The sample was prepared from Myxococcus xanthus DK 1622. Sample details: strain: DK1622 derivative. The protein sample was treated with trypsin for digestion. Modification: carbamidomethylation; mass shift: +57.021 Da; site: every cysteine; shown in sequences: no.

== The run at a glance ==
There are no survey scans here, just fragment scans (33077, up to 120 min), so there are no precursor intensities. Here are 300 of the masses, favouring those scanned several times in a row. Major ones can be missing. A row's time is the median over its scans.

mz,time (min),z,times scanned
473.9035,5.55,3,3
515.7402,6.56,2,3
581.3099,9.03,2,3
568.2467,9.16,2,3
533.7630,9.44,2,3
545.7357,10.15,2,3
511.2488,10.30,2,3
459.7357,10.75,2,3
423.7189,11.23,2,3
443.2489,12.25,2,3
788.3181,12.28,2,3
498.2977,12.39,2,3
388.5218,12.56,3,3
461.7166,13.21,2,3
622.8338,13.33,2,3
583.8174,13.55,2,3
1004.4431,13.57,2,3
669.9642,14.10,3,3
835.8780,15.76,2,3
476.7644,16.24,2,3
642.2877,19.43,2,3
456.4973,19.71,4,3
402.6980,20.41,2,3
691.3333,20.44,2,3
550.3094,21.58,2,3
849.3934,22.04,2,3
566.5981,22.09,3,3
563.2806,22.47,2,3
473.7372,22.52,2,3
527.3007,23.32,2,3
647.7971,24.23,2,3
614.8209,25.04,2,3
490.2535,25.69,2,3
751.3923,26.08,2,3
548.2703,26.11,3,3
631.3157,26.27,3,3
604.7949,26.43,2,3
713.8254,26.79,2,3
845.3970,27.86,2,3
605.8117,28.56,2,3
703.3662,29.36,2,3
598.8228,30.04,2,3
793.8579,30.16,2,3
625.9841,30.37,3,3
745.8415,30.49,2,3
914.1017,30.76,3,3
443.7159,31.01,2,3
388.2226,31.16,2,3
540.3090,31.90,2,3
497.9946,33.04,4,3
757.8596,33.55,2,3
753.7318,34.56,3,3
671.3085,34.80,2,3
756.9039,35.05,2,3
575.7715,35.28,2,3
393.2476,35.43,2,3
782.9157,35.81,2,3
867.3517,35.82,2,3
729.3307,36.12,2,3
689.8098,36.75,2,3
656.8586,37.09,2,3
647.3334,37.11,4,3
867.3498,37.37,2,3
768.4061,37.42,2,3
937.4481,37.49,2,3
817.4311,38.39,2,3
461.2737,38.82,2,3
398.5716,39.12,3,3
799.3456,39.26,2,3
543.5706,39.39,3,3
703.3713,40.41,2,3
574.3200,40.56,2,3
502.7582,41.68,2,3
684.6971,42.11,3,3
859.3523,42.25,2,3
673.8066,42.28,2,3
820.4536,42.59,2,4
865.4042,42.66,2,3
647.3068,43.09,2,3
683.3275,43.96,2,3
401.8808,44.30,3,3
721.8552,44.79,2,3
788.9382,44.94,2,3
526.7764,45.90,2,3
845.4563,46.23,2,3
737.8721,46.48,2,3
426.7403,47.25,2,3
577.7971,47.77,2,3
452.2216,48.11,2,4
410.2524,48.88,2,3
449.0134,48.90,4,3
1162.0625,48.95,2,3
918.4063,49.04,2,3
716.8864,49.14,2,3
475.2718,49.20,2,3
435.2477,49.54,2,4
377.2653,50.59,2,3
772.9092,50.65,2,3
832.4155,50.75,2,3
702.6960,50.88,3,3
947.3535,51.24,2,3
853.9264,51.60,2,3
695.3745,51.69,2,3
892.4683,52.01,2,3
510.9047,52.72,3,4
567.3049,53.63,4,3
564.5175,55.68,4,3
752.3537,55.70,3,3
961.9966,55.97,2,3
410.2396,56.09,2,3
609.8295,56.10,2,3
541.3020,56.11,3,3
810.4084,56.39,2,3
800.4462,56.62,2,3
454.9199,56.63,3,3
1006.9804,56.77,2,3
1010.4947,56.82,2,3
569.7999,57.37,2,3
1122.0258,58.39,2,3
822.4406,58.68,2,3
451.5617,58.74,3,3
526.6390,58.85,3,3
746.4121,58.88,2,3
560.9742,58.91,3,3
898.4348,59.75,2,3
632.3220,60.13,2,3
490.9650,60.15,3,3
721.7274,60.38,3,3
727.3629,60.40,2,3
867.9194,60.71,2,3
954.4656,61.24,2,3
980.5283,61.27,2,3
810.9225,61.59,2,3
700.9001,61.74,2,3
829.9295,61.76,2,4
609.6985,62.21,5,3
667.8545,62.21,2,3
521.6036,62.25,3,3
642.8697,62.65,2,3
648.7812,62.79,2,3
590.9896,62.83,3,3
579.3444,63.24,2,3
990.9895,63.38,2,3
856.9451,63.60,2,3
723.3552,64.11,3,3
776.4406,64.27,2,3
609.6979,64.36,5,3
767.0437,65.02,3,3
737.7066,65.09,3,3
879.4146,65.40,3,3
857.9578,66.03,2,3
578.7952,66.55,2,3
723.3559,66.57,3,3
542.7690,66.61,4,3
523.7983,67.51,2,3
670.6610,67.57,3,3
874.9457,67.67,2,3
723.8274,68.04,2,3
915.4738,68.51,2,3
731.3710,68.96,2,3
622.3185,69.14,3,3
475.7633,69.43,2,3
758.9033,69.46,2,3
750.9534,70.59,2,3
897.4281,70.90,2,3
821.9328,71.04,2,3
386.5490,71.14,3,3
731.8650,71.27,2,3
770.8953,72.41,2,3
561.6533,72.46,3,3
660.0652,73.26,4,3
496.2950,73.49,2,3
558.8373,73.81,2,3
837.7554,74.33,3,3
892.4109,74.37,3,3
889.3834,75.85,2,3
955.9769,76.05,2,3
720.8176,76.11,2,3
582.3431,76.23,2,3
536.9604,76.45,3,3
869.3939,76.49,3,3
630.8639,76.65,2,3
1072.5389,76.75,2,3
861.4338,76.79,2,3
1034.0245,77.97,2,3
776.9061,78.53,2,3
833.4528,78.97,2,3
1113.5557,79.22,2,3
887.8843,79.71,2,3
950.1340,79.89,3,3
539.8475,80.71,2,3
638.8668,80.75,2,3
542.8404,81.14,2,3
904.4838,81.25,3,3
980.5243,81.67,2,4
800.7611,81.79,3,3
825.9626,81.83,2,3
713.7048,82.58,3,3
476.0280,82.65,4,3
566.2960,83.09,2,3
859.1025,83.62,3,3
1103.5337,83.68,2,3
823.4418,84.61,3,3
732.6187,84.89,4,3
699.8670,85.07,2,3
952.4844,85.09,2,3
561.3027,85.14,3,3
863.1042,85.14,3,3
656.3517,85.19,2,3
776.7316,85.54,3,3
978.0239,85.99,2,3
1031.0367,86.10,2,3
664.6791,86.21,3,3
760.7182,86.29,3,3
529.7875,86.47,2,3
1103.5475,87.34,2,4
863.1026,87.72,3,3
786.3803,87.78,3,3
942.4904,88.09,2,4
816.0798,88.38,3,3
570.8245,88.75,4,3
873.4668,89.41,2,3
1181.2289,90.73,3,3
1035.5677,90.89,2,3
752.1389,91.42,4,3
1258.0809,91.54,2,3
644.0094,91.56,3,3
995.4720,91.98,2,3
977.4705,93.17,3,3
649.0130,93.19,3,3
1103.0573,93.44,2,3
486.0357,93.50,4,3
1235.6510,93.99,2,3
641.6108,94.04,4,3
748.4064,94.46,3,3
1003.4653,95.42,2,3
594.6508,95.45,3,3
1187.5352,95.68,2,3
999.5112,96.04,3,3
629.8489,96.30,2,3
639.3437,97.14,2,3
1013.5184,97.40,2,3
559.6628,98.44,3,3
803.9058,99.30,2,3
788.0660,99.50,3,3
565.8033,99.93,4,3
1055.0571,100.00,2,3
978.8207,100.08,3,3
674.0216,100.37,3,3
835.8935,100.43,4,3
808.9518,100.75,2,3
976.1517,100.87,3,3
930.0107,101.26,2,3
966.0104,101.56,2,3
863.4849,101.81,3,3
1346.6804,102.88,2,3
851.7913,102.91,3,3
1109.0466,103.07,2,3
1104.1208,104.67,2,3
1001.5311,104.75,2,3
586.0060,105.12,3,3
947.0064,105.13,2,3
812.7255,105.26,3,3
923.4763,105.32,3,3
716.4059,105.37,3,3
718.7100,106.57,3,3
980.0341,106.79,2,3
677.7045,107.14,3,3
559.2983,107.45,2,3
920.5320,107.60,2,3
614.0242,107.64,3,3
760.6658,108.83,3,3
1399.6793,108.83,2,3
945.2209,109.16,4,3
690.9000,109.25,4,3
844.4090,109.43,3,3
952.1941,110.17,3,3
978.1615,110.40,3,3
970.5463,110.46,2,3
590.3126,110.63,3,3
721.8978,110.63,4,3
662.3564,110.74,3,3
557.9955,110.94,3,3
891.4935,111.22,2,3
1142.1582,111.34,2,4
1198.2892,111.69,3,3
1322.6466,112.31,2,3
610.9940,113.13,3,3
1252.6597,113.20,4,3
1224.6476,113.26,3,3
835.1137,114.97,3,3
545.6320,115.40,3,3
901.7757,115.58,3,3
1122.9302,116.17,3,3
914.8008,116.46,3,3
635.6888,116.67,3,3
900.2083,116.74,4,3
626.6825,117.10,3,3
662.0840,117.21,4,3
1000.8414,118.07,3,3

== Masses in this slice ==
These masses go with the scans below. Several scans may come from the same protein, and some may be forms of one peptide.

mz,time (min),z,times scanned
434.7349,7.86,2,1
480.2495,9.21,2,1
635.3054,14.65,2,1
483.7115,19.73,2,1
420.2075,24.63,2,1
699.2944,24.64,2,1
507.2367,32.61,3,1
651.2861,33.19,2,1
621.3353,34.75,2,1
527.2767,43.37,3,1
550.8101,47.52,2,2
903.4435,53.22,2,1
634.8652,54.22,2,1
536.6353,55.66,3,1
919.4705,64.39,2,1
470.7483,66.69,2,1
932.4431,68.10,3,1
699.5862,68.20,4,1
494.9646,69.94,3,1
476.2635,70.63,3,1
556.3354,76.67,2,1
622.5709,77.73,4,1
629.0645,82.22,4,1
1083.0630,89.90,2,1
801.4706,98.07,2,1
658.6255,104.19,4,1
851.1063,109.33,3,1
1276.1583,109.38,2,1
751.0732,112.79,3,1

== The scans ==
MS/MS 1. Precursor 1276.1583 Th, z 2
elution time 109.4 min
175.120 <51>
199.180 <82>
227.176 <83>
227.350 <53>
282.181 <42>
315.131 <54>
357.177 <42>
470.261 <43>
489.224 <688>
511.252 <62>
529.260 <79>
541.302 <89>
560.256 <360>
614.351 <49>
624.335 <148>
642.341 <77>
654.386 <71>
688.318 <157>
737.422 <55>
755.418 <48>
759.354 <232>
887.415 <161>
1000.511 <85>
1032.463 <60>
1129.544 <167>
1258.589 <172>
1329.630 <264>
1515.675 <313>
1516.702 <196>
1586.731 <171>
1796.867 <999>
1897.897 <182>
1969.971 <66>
Call: LILGGEATPLAWAEELQAQAPGCR
Chance of being right: 0.99
Competing matches: none in contention
Source protein: Non-ribosomal peptide synthase (MXAN_4598, Q1D3K7)
Ion assignments:
  175.120 y1
  489.224 y4
  560.256 y5
  688.318 y6
  759.354 y7
  887.415 y8
  1000.511 y9
  1129.544 y10
  1258.589 y11
  1329.630 y12
  1515.675 y13
  1586.731 y14
  1796.867 y16
  1897.897 y17
  227.176 b2
  654.386 b7
  755.418 b8
  737.422 b8-H2O
  199.180 a2
  282.181 int(PLA)
  315.131 int(GGEA)
  357.177 int(LGGE)

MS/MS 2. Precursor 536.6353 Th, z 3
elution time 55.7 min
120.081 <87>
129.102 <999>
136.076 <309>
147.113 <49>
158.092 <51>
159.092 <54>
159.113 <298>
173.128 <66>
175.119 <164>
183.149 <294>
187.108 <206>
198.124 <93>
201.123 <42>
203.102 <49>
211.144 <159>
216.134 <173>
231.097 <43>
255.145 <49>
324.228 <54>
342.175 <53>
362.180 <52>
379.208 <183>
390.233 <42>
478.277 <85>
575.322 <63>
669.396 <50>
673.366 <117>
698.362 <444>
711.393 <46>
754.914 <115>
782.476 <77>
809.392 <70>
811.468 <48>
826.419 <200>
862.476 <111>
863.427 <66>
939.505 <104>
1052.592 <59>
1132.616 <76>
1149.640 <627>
Call: VSGSKPLLQYGVGFR
Chance of being right: 0.99
Competing matches: none in contention
Source protein: Outer membrane protein beta-barrel domain-containing protein (MXAN_4686, Q1D3C1)
Ion assignments:
  175.119 y1
  379.208 y3
  478.277 y4
  698.362 y6
  826.419 y7
  939.505 y8
  1052.592 y9
  1149.640 y10
  575.322 y10++
  711.393 y13++
  754.914 y14++
  187.108 b2
  669.396 b7
  782.476 b8
  158.092 y1-NH3
  362.180 y3-NH3
  809.392 y7-NH3
  1132.616 y10-NH3
  159.113 a2
  216.134 a3
  183.149 int(PL-CO)
  211.144 int(PL)
  324.228 int(PLL)
  120.081 imm. F
  136.076 imm. Y

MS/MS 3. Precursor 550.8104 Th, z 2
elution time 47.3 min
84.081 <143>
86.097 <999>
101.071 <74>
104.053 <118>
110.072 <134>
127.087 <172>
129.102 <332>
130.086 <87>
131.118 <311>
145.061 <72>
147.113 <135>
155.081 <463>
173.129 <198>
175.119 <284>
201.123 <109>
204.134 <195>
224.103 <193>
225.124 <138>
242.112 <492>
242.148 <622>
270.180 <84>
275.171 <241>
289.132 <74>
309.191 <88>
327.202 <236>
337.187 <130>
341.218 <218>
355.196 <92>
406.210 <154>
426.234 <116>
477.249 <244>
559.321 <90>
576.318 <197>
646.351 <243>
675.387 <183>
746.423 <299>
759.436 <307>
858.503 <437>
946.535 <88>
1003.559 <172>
Call: PGSIAVVAMAGK
Chance of being right: 0.90
Competing matches: none in contention
Source protein: Fructose-1,6-bisphosphatase (glpX, Q1D3Z7)
Ion assignments:
  147.113 y1
  204.134 y2
  275.171 y3
  406.210 y4
  477.249 y5
  576.318 y6
  675.387 y7
  746.423 y8
  946.535 y10
  1003.559 y11
  155.081 b2
  242.112 b3
  355.196 b4
  426.234 b5
  129.102 y1-H2O
  130.086 y1-NH3
  224.103 b3-H2O
  337.187 b4-H2O
  127.087 a2
  327.202 a4
  145.061 int(GS)
  173.129 int(SI-CO)
  201.123 int(SI)
  270.180 int(AVV)
  341.218 int(AVVA)
  84.081 imm. K-NH3
  86.097 imm. L/I
  104.053 imm. M

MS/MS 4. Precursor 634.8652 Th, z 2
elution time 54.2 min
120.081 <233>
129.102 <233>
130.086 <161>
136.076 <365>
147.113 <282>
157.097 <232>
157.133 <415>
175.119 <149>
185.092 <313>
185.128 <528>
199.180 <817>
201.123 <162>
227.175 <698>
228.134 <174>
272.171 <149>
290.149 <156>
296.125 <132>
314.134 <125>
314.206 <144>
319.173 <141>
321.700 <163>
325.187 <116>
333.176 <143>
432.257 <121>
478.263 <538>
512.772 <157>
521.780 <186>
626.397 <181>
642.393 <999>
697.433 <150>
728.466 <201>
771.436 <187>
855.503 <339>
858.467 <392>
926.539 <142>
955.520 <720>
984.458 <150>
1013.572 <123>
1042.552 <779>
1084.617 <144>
Call: ALASAGTAGALLPR
Chance of being right: 0.90
Competing matches: none in contention
Source protein: Non-ribosomal peptide synthase (MXAN_4598, Q1D3K7)
Ion assignments:
  175.119 y1
  272.171 y2
  626.397 y6
  697.433 y7
  855.503 y9
  926.539 y10
  1013.572 y11
  1084.617 y12
  185.128 b2
  325.187 b4-H2O
  157.133 a2

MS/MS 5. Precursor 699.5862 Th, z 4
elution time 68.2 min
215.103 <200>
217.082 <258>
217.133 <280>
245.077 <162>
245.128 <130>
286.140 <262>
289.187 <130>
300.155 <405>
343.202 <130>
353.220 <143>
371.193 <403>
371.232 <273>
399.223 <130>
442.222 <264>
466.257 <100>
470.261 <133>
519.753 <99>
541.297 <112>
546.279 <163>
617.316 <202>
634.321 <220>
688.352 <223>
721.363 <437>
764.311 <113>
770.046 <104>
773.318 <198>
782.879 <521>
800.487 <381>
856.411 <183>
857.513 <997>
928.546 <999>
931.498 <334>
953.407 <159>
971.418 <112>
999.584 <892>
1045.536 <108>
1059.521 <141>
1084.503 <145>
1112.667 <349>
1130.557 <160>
Call: YADAHGSAPTLFPAEHAEEIAAWNAR
Chance of being right: 0.90
Competing matches: none in contention
Source protein: GST N-terminal domain-containing protein (MXAN_5252, Q1D1R9)
Ion assignments:
  546.279 y4
  617.316 y5
  688.352 y6
  1059.521 y9
  1130.557 y10
  782.879 y14++
  856.411 y15++
  773.318 b8
  971.418 b10
  1084.503 b11
  953.407 b10-H2O

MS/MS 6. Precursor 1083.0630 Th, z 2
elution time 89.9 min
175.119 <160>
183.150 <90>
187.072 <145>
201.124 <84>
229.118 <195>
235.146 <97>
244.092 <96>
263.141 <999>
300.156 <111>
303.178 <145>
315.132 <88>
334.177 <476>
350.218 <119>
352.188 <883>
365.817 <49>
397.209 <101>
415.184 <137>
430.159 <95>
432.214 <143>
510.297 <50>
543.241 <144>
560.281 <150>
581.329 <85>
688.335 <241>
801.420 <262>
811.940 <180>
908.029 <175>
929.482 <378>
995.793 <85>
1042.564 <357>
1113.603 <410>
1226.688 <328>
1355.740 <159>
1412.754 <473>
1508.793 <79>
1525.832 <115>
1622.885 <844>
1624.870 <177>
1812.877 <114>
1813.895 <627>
Call: LDADQPLGELALQLQQEQR
Chance of being right: 0.99
Competing matches: none in contention
Source protein: Non-ribosomal peptide synthase (MXAN_4598, Q1D3K7)
Ion assignments:
  175.119 y1
  303.178 y2
  432.214 y3
  560.281 y4
  688.335 y5
  801.420 y6
  929.482 y7
  1042.564 y8
  1113.603 y9
  1226.688 y10
  1355.740 y11
  1412.754 y12
  1525.832 y13
  1622.885 y14
  811.940 y14++
  229.118 b2
  300.156 b3
  415.184 b4
  543.241 b5
  1508.793 y13-NH3
  201.124 a2
  187.072 int(DA)
  244.092 int(DQ)
  315.132 int(ADQ)
  397.209 int(PLGE)
  430.159 int(DADQ)
  581.329 int(PLGELA)

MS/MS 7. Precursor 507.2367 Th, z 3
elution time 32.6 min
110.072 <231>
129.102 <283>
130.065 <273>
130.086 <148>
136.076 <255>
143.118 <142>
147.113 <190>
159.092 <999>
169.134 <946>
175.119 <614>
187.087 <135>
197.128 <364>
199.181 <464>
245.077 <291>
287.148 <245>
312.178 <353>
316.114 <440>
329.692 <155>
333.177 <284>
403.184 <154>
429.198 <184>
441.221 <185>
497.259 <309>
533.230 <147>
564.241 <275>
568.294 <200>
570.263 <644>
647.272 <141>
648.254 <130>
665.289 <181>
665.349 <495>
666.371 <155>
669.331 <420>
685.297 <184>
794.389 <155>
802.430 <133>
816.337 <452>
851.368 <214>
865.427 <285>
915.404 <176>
Call: RDYETWVEEHR
Chance of being right: 0.99
Competing matches: none in contention
Source protein: DUF885 domain-containing protein (MXAN_2860, Q1D8F2)
Ion assignments:
  175.119 y1
  312.178 y2
  441.221 y3
  570.263 y4
  669.331 y5
  564.241 b4
  665.289 b5
  851.368 b6
  647.272 b5-H2O
  110.072 imm. H
  136.076 imm. Y
  159.092 imm. W
Apparently also in the isolation window: IIDEAIAEPAGGAHR [z=3] - y5 497.259, y6 568.294, y7 665.349, y8 794.389, y9 865.427

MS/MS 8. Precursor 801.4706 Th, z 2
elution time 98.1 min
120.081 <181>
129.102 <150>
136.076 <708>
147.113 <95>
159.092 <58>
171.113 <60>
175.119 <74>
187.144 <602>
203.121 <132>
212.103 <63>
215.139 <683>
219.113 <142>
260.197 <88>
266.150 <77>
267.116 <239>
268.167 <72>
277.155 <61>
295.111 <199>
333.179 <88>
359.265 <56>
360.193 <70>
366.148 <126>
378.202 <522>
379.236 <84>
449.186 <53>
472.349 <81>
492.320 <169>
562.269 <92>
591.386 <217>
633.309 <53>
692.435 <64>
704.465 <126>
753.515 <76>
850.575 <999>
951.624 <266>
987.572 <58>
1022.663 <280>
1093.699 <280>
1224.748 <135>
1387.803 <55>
Call: TLYMAATPPALLVLK
Chance of being right: 0.99
Competing matches: none in contention
Source protein: Putative DNA-binding domain-containing protein (MXAN_4954, Q1D2L3)
Ion assignments:
  147.113 y1
  260.197 y2
  359.265 y3
  472.349 y4
  850.575 y8
  951.624 y9
  1022.663 y10
  1093.699 y11
  1224.748 y12
  1387.803 y13
  215.139 b2
  378.202 b3
  129.102 y1-H2O
  360.193 b3-H2O
  562.269 b5-H2O
  633.309 b6-H2O
  187.144 a2
  266.150 int(PPA)
  267.116 int(YM-CO)
  277.155 int(LY)
  295.111 int(YM)
  366.148 int(YMA)
  379.236 int(PPAL)
  492.320 int(PPALL)
  591.386 int(PPALLV)
  136.076 imm. Y

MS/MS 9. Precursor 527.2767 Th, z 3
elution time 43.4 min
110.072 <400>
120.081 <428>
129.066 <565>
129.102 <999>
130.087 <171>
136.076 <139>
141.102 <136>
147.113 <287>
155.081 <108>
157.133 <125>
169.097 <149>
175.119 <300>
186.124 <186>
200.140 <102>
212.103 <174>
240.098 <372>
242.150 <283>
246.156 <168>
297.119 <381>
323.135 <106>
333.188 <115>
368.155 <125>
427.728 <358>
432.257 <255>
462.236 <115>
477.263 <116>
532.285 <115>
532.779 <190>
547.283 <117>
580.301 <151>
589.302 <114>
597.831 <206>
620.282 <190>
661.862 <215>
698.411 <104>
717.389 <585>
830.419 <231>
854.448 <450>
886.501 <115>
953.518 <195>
Call: EQGALQVHGLDVSAR
Chance of being right: 0.99
Competing matches: none in contention
Source protein: Methyltransferase type 11 domain-containing protein (MXAN_2243, Q1DA59)
Ion assignments:
  175.119 y1
  246.156 y2
  333.188 y3
  432.257 y4
  547.283 y5
  717.389 y7
  854.448 y8
  427.728 y8++
  953.518 y9
  477.263 y9++
  597.831 y11++
  661.862 y13++
  532.285 y10-H2O++
  532.779 y10-NH3++
  240.098 b2-H2O
  297.119 b3-H2O
  368.155 b4-H2O
  129.066 int(GA)
  242.150 int(LQ)
  110.072 imm. H

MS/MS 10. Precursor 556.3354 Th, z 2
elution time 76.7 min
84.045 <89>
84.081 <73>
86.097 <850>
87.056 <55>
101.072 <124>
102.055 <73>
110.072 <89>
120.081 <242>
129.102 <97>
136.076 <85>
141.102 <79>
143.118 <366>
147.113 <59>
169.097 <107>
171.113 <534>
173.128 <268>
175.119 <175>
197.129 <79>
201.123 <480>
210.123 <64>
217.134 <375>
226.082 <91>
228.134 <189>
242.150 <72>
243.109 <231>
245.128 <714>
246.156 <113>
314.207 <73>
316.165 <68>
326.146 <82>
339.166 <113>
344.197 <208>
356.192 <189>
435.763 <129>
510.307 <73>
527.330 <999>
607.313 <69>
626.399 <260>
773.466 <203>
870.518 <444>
Call: GLAPFVPALAR
Chance of being right: 0.99
Competing matches: none in contention
Source protein: Putative DNA-binding domain-containing protein (MXAN_4954, Q1D2L3)
Ion assignments:
  175.119 y1
  246.156 y2
  527.330 y5
  626.399 y6
  773.466 y7
  870.518 y8
  435.763 y8++
  171.113 b2
  242.150 b3
  510.307 y5-NH3
  143.118 a2
  141.102 int(AP-CO)
  169.097 int(AP)
  197.129 int(VP)
  217.134 int(PF-CO)
  245.128 int(PF)
  316.165 int(APF)
  344.197 int(PFV)
  86.097 imm. L/I
  120.081 imm. F

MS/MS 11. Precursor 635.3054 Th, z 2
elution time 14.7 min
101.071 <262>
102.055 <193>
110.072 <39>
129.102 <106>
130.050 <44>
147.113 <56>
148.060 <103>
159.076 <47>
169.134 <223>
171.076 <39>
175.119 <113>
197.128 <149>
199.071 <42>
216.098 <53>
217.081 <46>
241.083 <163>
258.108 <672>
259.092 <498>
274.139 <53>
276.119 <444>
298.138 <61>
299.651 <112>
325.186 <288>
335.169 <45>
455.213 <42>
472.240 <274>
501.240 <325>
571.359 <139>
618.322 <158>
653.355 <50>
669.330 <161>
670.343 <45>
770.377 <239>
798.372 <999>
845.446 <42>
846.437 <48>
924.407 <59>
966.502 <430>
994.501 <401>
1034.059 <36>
Call: RSEQPAEPVQE
Chance of being right: 0.99
Competing matches: none in contention
Source protein: GST N-terminal domain-containing protein (MXAN_5252, Q1D1R9)
Ion assignments:
  148.060 y1
  276.119 y2
  472.240 y4
  501.240 b4
  299.651 b5++
  669.330 b6
  335.169 b6++
  798.372 b7
  994.501 b9
  130.050 y1-H2O
  258.108 y2-H2O
  259.092 y2-NH3
  455.213 y4-NH3
  770.377 a7
  966.502 a9
  169.134 int(PV-CO)
  197.128 int(PV)
  199.071 int(SE-H2O)
  217.081 int(SE)
  298.138 int(PAE)
  325.186 int(PVQ)
  101.071 imm. Q
  102.055 imm. E

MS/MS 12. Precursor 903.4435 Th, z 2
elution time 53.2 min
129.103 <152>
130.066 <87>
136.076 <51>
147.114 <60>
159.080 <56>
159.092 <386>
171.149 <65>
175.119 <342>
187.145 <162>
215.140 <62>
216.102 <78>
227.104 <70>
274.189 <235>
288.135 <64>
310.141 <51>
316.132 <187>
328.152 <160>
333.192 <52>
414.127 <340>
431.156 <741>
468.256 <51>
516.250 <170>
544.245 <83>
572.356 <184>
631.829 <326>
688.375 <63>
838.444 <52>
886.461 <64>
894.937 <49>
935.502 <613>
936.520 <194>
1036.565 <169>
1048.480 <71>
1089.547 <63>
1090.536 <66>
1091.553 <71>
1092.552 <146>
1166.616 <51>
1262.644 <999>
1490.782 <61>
Call: WEDLPETPHEGAGVLR
Chance of being right: 0.99
Competing matches: none in contention
Source protein: Non-ribosomal peptide synthase (MXAN_4598, Q1D3K7)
Ion assignments:
  175.119 y1
  572.356 y6
  838.444 y8
  935.502 y9
  468.256 y9++
  1036.565 y10
  1262.644 y12
  631.829 y12++
  688.375 y13++
  1490.782 y14
  316.132 b2
  431.156 b3
  544.245 b4
  288.135 a2
  516.250 a4
  894.937 precursor-NH3++
  227.104 int(PE)
  310.141 int(PET-H2O)
  328.152 int(PET)
  159.092 imm. W

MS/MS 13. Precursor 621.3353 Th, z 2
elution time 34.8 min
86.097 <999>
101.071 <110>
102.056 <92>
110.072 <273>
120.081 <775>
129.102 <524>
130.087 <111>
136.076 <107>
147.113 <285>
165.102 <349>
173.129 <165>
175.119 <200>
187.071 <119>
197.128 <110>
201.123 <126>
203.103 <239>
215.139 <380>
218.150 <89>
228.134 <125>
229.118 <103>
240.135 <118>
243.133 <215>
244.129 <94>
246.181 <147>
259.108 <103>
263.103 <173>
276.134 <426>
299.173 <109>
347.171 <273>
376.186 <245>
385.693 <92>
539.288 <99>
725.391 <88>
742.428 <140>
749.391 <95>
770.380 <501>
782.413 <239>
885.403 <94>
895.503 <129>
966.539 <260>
Call: FQALGHELQAK
Chance of being right: 0.99
Competing matches: none in contention
Source protein: Non-ribosomal peptide synthase (MXAN_4598, Q1D3K7)
Ion assignments:
  147.113 y1
  218.150 y2
  725.391 y6
  782.413 y7
  895.503 y8
  966.539 y9
  276.134 b2
  347.171 b3
  129.102 y1-H2O
  130.087 y1-NH3
  201.123 y2-NH3
  259.108 b2-NH3
  215.139 int(EL-CO)
  243.133 int(EL)
  86.097 imm. L/I
  101.071 imm. Q
  102.056 imm. E
  110.072 imm. H
  120.081 imm. F

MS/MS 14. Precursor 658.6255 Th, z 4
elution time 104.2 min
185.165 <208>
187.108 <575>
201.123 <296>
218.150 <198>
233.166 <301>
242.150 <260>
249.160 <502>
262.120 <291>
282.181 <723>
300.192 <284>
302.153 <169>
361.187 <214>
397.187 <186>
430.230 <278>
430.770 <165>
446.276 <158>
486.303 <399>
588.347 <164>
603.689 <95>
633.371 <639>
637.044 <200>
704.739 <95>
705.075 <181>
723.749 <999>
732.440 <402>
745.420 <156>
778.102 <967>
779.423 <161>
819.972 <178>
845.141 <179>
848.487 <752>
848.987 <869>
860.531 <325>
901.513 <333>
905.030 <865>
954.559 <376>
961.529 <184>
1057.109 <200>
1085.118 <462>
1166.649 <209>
Call: VSLYGGFVLGHVRSALDKVFPLTR
Chance of being right: 0.99
Competing matches: none in contention
Source protein: Putative DNA-binding domain-containing protein (MXAN_4954, Q1D2L3)
Ion assignments:
  486.303 y4
  633.371 y5
  732.440 y6
  860.531 y7
  430.770 y7++
  819.972 y14++
  848.487 y15++
  905.030 y16++
  603.689 y16+++
  954.559 y17++
  704.739 y19+++
  1085.118 y20++
  723.749 y20+++
  1166.649 y21++
  778.102 y21+++
  187.108 b2
  300.192 b3
  282.181 b3-H2O
  201.123 int(SL)
  262.120 int(GGF)
  361.187 int(GGFV)
  705.075 y19+++ 13C
  848.987 y15++ 13C

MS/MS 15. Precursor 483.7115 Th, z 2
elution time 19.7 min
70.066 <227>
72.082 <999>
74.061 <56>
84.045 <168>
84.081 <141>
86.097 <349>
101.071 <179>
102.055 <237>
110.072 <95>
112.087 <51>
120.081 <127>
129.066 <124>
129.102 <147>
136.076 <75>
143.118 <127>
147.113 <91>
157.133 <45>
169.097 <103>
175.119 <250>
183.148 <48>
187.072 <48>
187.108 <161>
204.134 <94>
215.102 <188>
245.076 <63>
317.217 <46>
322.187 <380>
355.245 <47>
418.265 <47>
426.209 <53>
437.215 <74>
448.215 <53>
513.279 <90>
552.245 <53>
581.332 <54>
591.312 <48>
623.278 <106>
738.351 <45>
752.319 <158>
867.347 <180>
Call: VDEADDFR
Chance of being right: 0.99
Competing matches: none in contention
Source protein: Outer membrane protein beta-barrel domain-containing protein (MXAN_4686, Q1D3C1)
Ion assignments:
  175.119 y1
  322.187 y2
  437.215 y3
  552.245 y4
  623.278 y5
  752.319 y6
  867.347 y7
  215.102 b2
  187.108 a2
  187.072 int(AD)
  245.076 int(DE)
  72.082 imm. V
  84.045 imm. E-H2O
  102.055 imm. E
  112.087 imm. R-NH3
  120.081 imm. F

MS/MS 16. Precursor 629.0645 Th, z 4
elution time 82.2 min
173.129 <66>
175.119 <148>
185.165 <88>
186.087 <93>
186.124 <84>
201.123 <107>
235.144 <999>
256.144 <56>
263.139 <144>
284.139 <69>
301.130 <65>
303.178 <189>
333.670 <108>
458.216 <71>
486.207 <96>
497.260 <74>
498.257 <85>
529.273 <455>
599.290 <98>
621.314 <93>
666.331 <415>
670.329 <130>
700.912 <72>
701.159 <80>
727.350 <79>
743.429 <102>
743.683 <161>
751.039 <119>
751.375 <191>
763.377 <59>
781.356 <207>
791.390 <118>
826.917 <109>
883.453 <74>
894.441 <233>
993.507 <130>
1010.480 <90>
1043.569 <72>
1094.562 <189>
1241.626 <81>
Call: YVGQYHLAGPWFTVLDHPEQR
Chance of being right: 0.99
Competing matches: none in contention
Source protein: Non-ribosomal peptide synthase (MXAN_4598, Q1D3K7)
Ion assignments:
  175.119 y1
  303.178 y2
  529.273 y4
  666.331 y5
  333.670 y5++
  781.356 y6
  894.441 y7
  993.507 y8
  497.260 y8++
  1094.562 y9
  1241.626 y10
  621.314 y10++
  791.390 y13++
  826.917 y14++
  883.453 y15++
  751.039 y19+++
  263.139 b2
  235.144 a2
  173.129 int(TV-CO)
  186.087 int(GQ)
  201.123 int(TV)
  256.144 int(PW-CO)
  284.139 int(PW)
  301.130 int(YH)
  486.207 int(GQYH)
  751.375 y19+++ 13C

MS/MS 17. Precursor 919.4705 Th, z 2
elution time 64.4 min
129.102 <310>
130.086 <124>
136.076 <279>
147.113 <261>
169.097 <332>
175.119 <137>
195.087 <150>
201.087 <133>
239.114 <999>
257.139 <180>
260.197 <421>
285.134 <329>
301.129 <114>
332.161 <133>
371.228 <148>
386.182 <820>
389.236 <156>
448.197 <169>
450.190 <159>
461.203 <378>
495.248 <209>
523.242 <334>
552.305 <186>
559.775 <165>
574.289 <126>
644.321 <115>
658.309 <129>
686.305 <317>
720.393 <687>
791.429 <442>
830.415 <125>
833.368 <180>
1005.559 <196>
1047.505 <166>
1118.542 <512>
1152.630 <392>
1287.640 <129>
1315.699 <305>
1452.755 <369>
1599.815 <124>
Call: THFHYFTIAPAYELK
Chance of being right: 0.99
Competing matches: none in contention
Source protein: Outer membrane protein beta-barrel domain-containing protein (MXAN_4686, Q1D3C1)
Ion assignments:
  147.113 y1
  260.197 y2
  389.236 y3
  552.305 y4
  720.393 y6
  791.429 y7
  1005.559 y9
  1152.630 y10
  1315.699 y11
  1452.755 y12
  1599.815 y13
  239.114 b2
  386.182 b3
  523.242 b4
  686.305 b5
  833.368 b6
  1047.505 b8
  1118.542 b9
  559.775 b9++
  129.102 y1-H2O
  130.086 y1-NH3
  371.228 y3-H2O
  495.248 a4
  658.309 a5
  169.097 int(AP)
  257.139 int(HF-CO)
  285.134 int(HF)
  301.129 int(HY)
  332.161 int(PAY)
  448.197 int(FHY)
  461.203 int(PAYE)
  574.289 int(PAYEL)
  136.076 imm. Y

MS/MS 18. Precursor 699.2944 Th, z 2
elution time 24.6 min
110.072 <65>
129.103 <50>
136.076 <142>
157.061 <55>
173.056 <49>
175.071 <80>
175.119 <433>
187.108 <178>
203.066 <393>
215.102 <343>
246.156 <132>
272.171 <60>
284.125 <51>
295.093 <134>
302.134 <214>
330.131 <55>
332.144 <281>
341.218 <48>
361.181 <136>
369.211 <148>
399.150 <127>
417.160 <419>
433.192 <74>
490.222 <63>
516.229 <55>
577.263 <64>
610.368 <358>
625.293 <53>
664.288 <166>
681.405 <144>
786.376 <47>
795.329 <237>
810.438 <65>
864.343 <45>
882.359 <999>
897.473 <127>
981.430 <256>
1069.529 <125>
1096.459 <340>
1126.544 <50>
Call: SDVDVSMSSEGER
Chance of being right: 0.99
Competing matches: none in contention
Source protein: DUF2378 family protein (MXAN_6022, Q1CZL6)
Ion assignments:
  175.119 y1
  361.181 y3
  490.222 y4
  577.263 y5
  664.288 y6
  795.329 y7
  882.359 y8
  981.430 y9
  1096.459 y10
  203.066 b2
  302.134 b3
  417.160 b4
  516.229 b5
  864.343 y8-H2O
  284.125 b3-H2O
  399.150 b4-H2O
  175.071 a2
  187.108 int(VS)
  215.102 int(DV)
  330.131 int(DVD)

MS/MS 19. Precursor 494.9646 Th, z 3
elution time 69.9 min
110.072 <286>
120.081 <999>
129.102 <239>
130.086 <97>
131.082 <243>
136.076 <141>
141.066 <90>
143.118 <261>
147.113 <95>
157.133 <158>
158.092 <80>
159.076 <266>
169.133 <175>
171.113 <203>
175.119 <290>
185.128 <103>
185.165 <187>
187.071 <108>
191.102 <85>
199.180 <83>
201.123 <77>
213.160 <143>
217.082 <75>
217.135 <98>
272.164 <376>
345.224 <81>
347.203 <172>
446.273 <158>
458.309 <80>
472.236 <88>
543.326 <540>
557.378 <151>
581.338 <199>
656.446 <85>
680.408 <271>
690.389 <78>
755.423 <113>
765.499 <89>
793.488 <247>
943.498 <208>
Call: VLRPDVLFPVATR
Chance of being right: 0.99
Competing matches: none in contention
Source protein: Metallo-beta-lactamase family protein (MXAN_2354, Q1D9U9)
Ion assignments:
  175.119 y1
  347.203 y3
  446.273 y4
  543.326 y5
  272.164 y5++
  690.389 y6
  213.160 b2
  581.338 b5
  680.408 b6
  793.488 b7
  158.092 y1-NH3
  185.165 a2
  765.499 a7
  143.118 int(VA-CO)
  171.113 int(VA)
  120.081 imm. F

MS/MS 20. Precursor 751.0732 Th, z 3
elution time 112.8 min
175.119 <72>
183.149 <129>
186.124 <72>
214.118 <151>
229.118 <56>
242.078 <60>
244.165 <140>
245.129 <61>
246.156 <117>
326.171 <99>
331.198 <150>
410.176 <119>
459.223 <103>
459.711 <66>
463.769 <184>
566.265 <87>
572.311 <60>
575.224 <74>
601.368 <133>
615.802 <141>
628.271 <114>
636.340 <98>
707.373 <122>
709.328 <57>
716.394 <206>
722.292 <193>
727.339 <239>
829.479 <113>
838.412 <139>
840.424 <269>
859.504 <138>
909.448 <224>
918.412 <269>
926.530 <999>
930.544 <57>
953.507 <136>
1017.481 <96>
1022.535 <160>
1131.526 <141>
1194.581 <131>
Call: EFHDVVLLDGSLPLDILEAR
Chance of being right: 0.99
Competing matches: none in contention
Source protein: DUF885 domain-containing protein (MXAN_2860, Q1D8F2)
Ion assignments:
  175.119 y1
  246.156 y2
  601.368 y5
  716.394 y6
  829.479 y7
  926.530 y8
  463.769 y8++
  628.271 b5
  727.339 b6
  840.424 b7
  953.507 b8
  709.328 b6-H2O
  1194.581 b11-H2O
  229.118 int(LD)
  326.171 int(PLD)
Apparently also in the isolation window: MRGDDFPVVNVLAMAAAYSPK [z=3] - y2 244.165, y3 331.198, b5 575.224, y7 707.373, b6 722.292, y8 838.412, y9 909.448, b8 918.412, b9 1017.481, y10 1022.535, b10 1131.526

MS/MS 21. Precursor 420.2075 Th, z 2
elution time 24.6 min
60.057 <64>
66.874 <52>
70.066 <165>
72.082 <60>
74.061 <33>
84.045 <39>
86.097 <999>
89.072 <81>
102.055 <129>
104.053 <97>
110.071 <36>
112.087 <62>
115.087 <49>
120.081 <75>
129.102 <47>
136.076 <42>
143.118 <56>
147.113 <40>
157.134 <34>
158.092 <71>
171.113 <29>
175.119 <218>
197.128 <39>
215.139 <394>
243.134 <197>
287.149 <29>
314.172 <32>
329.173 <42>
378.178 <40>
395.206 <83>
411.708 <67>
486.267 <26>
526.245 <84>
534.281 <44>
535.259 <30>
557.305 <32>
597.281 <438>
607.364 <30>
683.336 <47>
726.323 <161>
Call: LEAMGYR
Chance of being right: 0.99
Competing matches: none in contention
Source protein: Outer membrane protein beta-barrel domain-containing protein (MXAN_4686, Q1D3C1)
Ion assignments:
  175.119 y1
  395.206 y3
  526.245 y4
  597.281 y5
  726.323 y6
  243.134 b2
  314.172 b3
  158.092 y1-NH3
  378.178 y3-NH3
  215.139 a2
  84.045 imm. E-H2O
  86.097 imm. L/I
  102.055 imm. E
  104.053 imm. M
  112.087 imm. R-NH3
  136.076 imm. Y

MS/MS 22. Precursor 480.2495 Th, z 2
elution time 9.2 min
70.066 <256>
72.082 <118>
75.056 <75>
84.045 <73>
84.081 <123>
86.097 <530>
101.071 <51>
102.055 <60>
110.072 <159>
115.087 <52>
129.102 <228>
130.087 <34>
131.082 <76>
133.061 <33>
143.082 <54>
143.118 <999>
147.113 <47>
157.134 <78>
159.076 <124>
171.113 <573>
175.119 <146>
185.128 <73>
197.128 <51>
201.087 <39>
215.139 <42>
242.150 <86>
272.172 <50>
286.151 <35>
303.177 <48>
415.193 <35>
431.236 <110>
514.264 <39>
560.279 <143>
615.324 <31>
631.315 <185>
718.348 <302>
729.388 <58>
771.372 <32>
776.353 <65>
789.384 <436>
Call: GIASAEQQR
Chance of being right: 0.99
Competing matches: none in contention
Source protein: DUF885 domain-containing protein (MXAN_2860, Q1D8F2)
Ion assignments:
  175.119 y1
  303.177 y2
  431.236 y3
  560.279 y4
  631.315 y5
  718.348 y6
  789.384 y7
  171.113 b2
  242.150 b3
  286.151 y2-NH3
  771.372 y7-H2O
  143.118 a2
  131.082 int(AS-CO)
  157.134 int(IA-CO)
  159.076 int(AS)
  185.128 int(IA)
  201.087 int(AE)
  84.045 imm. E-H2O
  86.097 imm. L/I
  101.071 imm. Q
  102.055 imm. E

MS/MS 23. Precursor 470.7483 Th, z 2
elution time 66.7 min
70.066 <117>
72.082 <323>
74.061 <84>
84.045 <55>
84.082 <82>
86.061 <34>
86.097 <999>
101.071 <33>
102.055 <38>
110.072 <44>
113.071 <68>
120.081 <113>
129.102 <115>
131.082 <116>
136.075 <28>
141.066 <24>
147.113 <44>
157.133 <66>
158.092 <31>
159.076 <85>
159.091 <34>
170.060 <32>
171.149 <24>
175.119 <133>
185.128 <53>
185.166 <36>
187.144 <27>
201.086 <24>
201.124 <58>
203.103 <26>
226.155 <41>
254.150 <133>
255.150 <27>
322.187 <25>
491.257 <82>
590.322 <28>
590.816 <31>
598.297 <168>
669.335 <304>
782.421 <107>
Call: GTLAEFFR
Chance of being right: 0.99
Competing matches: none in contention
Source protein: DUF885 domain-containing protein (MXAN_2860, Q1D8F2)
Ion assignments:
  175.119 y1
  322.187 y2
  598.297 y4
  669.335 y5
  782.421 y6
  159.076 b2
  158.092 y1-NH3
  141.066 b2-H2O
  254.150 b3-H2O
  131.082 a2
  157.133 int(LA-CO)
  185.128 int(LA)
  201.086 int(AE)
  74.061 imm. T
  84.045 imm. E-H2O
  86.097 imm. L/I
  102.055 imm. E
  120.081 imm. F

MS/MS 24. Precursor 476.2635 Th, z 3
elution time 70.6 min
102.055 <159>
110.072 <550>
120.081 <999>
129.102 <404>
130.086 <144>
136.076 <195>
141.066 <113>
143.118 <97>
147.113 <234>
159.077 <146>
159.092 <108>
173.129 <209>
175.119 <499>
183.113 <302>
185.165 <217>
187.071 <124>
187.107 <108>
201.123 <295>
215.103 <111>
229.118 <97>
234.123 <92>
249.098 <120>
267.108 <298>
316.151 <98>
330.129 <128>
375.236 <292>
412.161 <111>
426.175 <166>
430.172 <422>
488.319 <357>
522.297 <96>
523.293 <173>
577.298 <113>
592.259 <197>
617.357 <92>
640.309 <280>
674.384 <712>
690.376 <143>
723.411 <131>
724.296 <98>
Call: EHYPLIGELSLR
Chance of being right: 0.99
Competing matches: none in contention
Source protein: GST N-terminal domain-containing protein (MXAN_5252, Q1D1R9)
Ion assignments:
  175.119 y1
  375.236 y3
  488.319 y4
  617.357 y5
  674.384 y6
  267.108 b2
  430.172 b3
  640.309 b5
  249.098 b2-H2O
  412.161 b3-H2O
  102.055 a1
  159.077 int(GE-CO)
  173.129 int(LS-CO)
  183.113 int(LS-H2O)
  187.071 int(GE)
  201.123 int(LS)
  110.072 imm. H
  136.076 imm. Y

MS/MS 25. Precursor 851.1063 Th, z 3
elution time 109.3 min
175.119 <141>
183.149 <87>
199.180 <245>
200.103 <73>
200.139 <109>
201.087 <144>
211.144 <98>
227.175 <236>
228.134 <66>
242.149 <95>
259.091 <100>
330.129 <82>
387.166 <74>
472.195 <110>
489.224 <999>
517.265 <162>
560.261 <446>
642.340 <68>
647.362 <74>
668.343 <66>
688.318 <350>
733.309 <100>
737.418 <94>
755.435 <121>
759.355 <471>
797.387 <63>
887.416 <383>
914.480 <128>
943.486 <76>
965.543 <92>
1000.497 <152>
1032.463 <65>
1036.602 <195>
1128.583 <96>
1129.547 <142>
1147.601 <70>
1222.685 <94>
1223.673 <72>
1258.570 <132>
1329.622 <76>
The same neutral mass as scan 1, at another charge and at about the same time. The peaks in common include that scan's y4, y5, y6, y7, y8, y9, y10 and y12.
Call: LILGGEATPLAWAEELQAQAPGCR
Chance of being right: 0.99
Competing matches: none in contention
Source protein: Non-ribosomal peptide synthase (MXAN_4598, Q1D3K7)
Ion assignments:
  175.119 y1
  489.224 y4
  560.261 y5
  688.318 y6
  759.355 y7
  887.416 y8
  1000.497 y9
  1129.547 y10
  1329.622 y12
  227.175 b2
  755.435 b8
  1036.602 b11
  1222.685 b12
  472.195 y4-NH3
  737.418 b8-H2O
  199.180 a2
  183.149 int(PL-CO)
  200.103 int(QA)
  201.087 int(EA)
  211.144 int(PL)
  228.134 int(LGG)
  242.149 int(LQ)
  259.091 int(EE)
  330.129 int(AEE)
  387.166 int(WAE)
  668.343 int(PLAWAE)

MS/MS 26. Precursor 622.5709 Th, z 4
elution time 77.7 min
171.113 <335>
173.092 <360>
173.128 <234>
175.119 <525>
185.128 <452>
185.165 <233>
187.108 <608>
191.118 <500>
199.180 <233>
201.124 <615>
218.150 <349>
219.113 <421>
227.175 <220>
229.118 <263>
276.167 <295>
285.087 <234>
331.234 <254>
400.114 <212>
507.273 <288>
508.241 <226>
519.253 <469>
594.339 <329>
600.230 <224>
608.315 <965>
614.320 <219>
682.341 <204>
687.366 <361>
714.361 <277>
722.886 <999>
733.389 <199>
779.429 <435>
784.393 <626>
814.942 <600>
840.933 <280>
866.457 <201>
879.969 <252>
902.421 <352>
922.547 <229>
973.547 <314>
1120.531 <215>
Call: WDDLSLEAIAADHQHNLQVLAK
Chance of being right: 0.90
Competing matches: none in contention
Source protein: DUF885 domain-containing protein (MXAN_2860, Q1D8F2)
Ion assignments:
  218.150 y2
  331.234 y3
  922.547 y8
  594.339 y10++
  687.366 y12++
  722.886 y13++
  779.429 y14++
  814.942 y15++
  201.124 y2-NH3

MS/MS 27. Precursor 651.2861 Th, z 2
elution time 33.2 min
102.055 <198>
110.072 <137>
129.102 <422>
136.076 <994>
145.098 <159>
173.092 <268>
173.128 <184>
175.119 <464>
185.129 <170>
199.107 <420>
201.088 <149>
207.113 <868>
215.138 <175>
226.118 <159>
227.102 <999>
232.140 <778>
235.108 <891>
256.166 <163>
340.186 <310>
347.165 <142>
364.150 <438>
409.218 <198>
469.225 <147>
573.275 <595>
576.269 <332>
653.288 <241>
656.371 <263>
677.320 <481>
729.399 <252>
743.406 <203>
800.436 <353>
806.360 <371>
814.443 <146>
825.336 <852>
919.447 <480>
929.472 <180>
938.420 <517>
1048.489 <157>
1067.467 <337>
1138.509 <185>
Call: YAELGDEDAYR
Chance of being right: 0.99
Competing matches: none in contention
Source protein: DUF2378 family protein (MXAN_6022, Q1CZL6)
Ion assignments:
  175.119 y1
  409.218 y3
  653.288 y5
  825.336 y7
  938.420 y8
  1067.467 y9
  1138.509 y10
  235.108 b2
  364.150 b3
  207.113 a2
  173.092 int(AE-CO)
  201.088 int(AE)
  102.055 imm. E
  136.076 imm. Y

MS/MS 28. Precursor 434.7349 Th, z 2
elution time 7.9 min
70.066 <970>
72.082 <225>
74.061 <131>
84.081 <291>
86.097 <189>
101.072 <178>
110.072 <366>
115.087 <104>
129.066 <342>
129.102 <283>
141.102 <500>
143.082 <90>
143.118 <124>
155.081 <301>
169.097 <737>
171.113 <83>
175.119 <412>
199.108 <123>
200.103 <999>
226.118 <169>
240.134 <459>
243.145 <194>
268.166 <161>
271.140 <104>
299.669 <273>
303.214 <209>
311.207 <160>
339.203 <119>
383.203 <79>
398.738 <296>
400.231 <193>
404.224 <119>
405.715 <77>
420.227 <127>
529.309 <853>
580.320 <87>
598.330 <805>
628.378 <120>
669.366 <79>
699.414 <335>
Call: GAAAPTPQR
Chance of being right: 0.99
Competing matches: none in contention
Source protein: DUF885 domain-containing protein (MXAN_2860, Q1D8F2)
Ion assignments:
  175.119 y1
  400.231 y3
  598.330 y5
  299.669 y5++
  669.366 y6
  129.066 b2
  200.103 b3
  271.140 b4
  383.203 y3-NH3
  580.320 y5-H2O
  101.072 a2
  243.145 a4
  240.134 int(AAP)
  70.066 imm. P
  74.061 imm. T

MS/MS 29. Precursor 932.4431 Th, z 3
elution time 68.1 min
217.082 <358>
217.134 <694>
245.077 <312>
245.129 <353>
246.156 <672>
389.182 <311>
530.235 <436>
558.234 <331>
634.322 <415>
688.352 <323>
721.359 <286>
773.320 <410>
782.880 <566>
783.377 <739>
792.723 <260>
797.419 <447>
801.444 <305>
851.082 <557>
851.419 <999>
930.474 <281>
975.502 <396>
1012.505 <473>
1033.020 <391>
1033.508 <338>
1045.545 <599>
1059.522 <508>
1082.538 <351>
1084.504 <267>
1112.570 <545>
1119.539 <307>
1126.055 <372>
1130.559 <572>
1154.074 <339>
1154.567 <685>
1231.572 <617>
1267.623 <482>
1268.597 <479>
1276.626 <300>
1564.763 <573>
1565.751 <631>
Same neutral mass as scan 5, in a different charge state and at about the same time. The peaks in common include scan 5's b8, b11, y6, y9, y10 and y14++.
Call: YADAHGSAPTLFPAEHAEEIAAWNAR
Chance of being right: 0.90
Competing matches: none in contention
Source protein: GST N-terminal domain-containing protein (MXAN_5252, Q1D1R9)
Ion assignments:
  246.156 y2
  688.352 y6
  801.444 y7
  930.474 y8
  1059.522 y9
  1130.559 y10
  1267.623 y11
  1564.763 y14
  782.880 y14++
  1119.539 y21++
  558.234 b5
  773.320 b8
  1084.504 b11
  1231.572 b12
  1082.538 y20-NH3++
  530.235 a5
  217.134 int(FP-CO)
  245.129 int(FP)
  783.377 y14++ 13C

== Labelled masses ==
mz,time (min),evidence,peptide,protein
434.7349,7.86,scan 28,GAAAPTPQR,DUF885 domain-containing protein (Q1D8F2)
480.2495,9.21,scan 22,GIASAEQQR,DUF885 domain-containing protein (Q1D8F2)
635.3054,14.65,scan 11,RSEQPAEPVQE,GST N-terminal domain-containing protein (Q1D1R9)
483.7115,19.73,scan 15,VDEADDFR,Outer membrane protein beta-barrel domain-containing protein (Q1D3C1)
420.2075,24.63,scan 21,LEAMGYR,Outer membrane protein beta-barrel domain-containing protein (Q1D3C1)
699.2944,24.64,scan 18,SDVDVSMSSEGER,DUF2378 family protein (Q1CZL6)
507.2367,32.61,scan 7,RDYETWVEEHR,DUF885 domain-containing protein (Q1D8F2)
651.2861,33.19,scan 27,YAELGDEDAYR,DUF2378 family protein (Q1CZL6)
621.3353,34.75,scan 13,FQALGHELQAK,Non-ribosomal peptide synthase (Q1D3K7)
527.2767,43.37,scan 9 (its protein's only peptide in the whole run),EQGALQVHGLDVSAR,Methyltransferase type 11 domain-containing protein (Q1DA59) (rests on one peptide)
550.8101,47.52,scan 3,PGSIAVVAMAGK,glpX
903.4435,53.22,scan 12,WEDLPETPHEGAGVLR,Non-ribosomal peptide synthase (Q1D3K7)
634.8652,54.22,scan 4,ALASAGTAGALLPR,Non-ribosomal peptide synthase (Q1D3K7)
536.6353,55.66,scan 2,VSGSKPLLQYGVGFR,Outer membrane protein beta-barrel domain-containing protein (Q1D3C1)
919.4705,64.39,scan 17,THFHYFTIAPAYELK,Outer membrane protein beta-barrel domain-containing protein (Q1D3C1)
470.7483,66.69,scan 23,GTLAEFFR,DUF885 domain-containing protein (Q1D8F2)
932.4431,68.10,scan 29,YADAHGSAPTLFPAEHAEEIAAWNAR,GST N-terminal domain-containing protein (Q1D1R9)
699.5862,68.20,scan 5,YADAHGSAPTLFPAEHAEEIAAWNAR,GST N-terminal domain-containing protein (Q1D1R9)
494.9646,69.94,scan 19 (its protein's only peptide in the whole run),VLRPDVLFPVATR,Metallo-beta-lactamase family protein (Q1D9U9) (rests on one peptide)
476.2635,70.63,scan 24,EHYPLIGELSLR,GST N-terminal domain-containing protein (Q1D1R9)
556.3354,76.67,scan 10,GLAPFVPALAR,Putative DNA-binding domain-containing protein (Q1D2L3)
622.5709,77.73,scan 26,WDDLSLEAIAADHQHNLQVLAK,DUF885 domain-containing protein (Q1D8F2)
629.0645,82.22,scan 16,YVGQYHLAGPWFTVLDHPEQR,Non-ribosomal peptide synthase (Q1D3K7)
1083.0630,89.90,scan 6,LDADQPLGELALQLQQEQR,Non-ribosomal peptide synthase (Q1D3K7)
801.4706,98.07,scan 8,TLYMAATPPALLVLK,Putative DNA-binding domain-containing protein (Q1D2L3)
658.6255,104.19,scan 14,VSLYGGFVLGHVRSALDKVFPLTR,Putative DNA-binding domain-containing protein (Q1D2L3)
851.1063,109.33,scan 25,LILGGEATPLAWAEELQAQAPGCR,Non-ribosomal peptide synthase (Q1D3K7)
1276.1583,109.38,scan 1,LILGGEATPLAWAEELQAQAPGCR,Non-ribosomal peptide synthase (Q1D3K7)
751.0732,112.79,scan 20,EFHDVVLLDGSLPLDILEAR,DUF885 domain-containing protein (Q1D8F2)

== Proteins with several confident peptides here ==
- Scans 1, 4, 6, 12, 13, 16 and 25: 6 peptides of Non-ribosomal peptide synthase (MXAN_4598, Q1D3K7). These scans cover residues 303-321, 352-367, 704-717, 720-743, 1148-1158 and 1410-1430 of its 1515 residues.
- Scans 2, 15, 17 and 21: 4 peptides of Outer membrane protein beta-barrel domain-containing protein (MXAN_4686, Q1D3C1). These scans cover residues 73-80, 175-189, 221-235 and 252-258 of its 275 residues.
- Scans 5, 11, 24 and 29: 3 peptides of GST N-terminal domain-containing protein (MXAN_5252, Q1D1R9). These scans cover residues 32-43, 74-99 and 245-255 of its 255 residues.
- Scans 7, 20, 22, 23, 26 and 28: 6 peptides of DUF885 domain-containing protein (MXAN_2860, Q1D8F2). These scans cover residues 61-82, 104-114, 222-230, 321-328, 566-585 and 596-604 of its 606 residues.
- Scans 8, 10 and 14: 3 peptides of Putative DNA-binding domain-containing protein (MXAN_4954, Q1D2L3). These scans cover residues 88-111, 156-166 and 234-248 of its 292 residues.
- Scans 18 and 27: 2 peptides of DUF2378 family protein (MXAN_6022, Q1CZL6). These scans cover residues 62-72 and 117-129 of its 178 residues.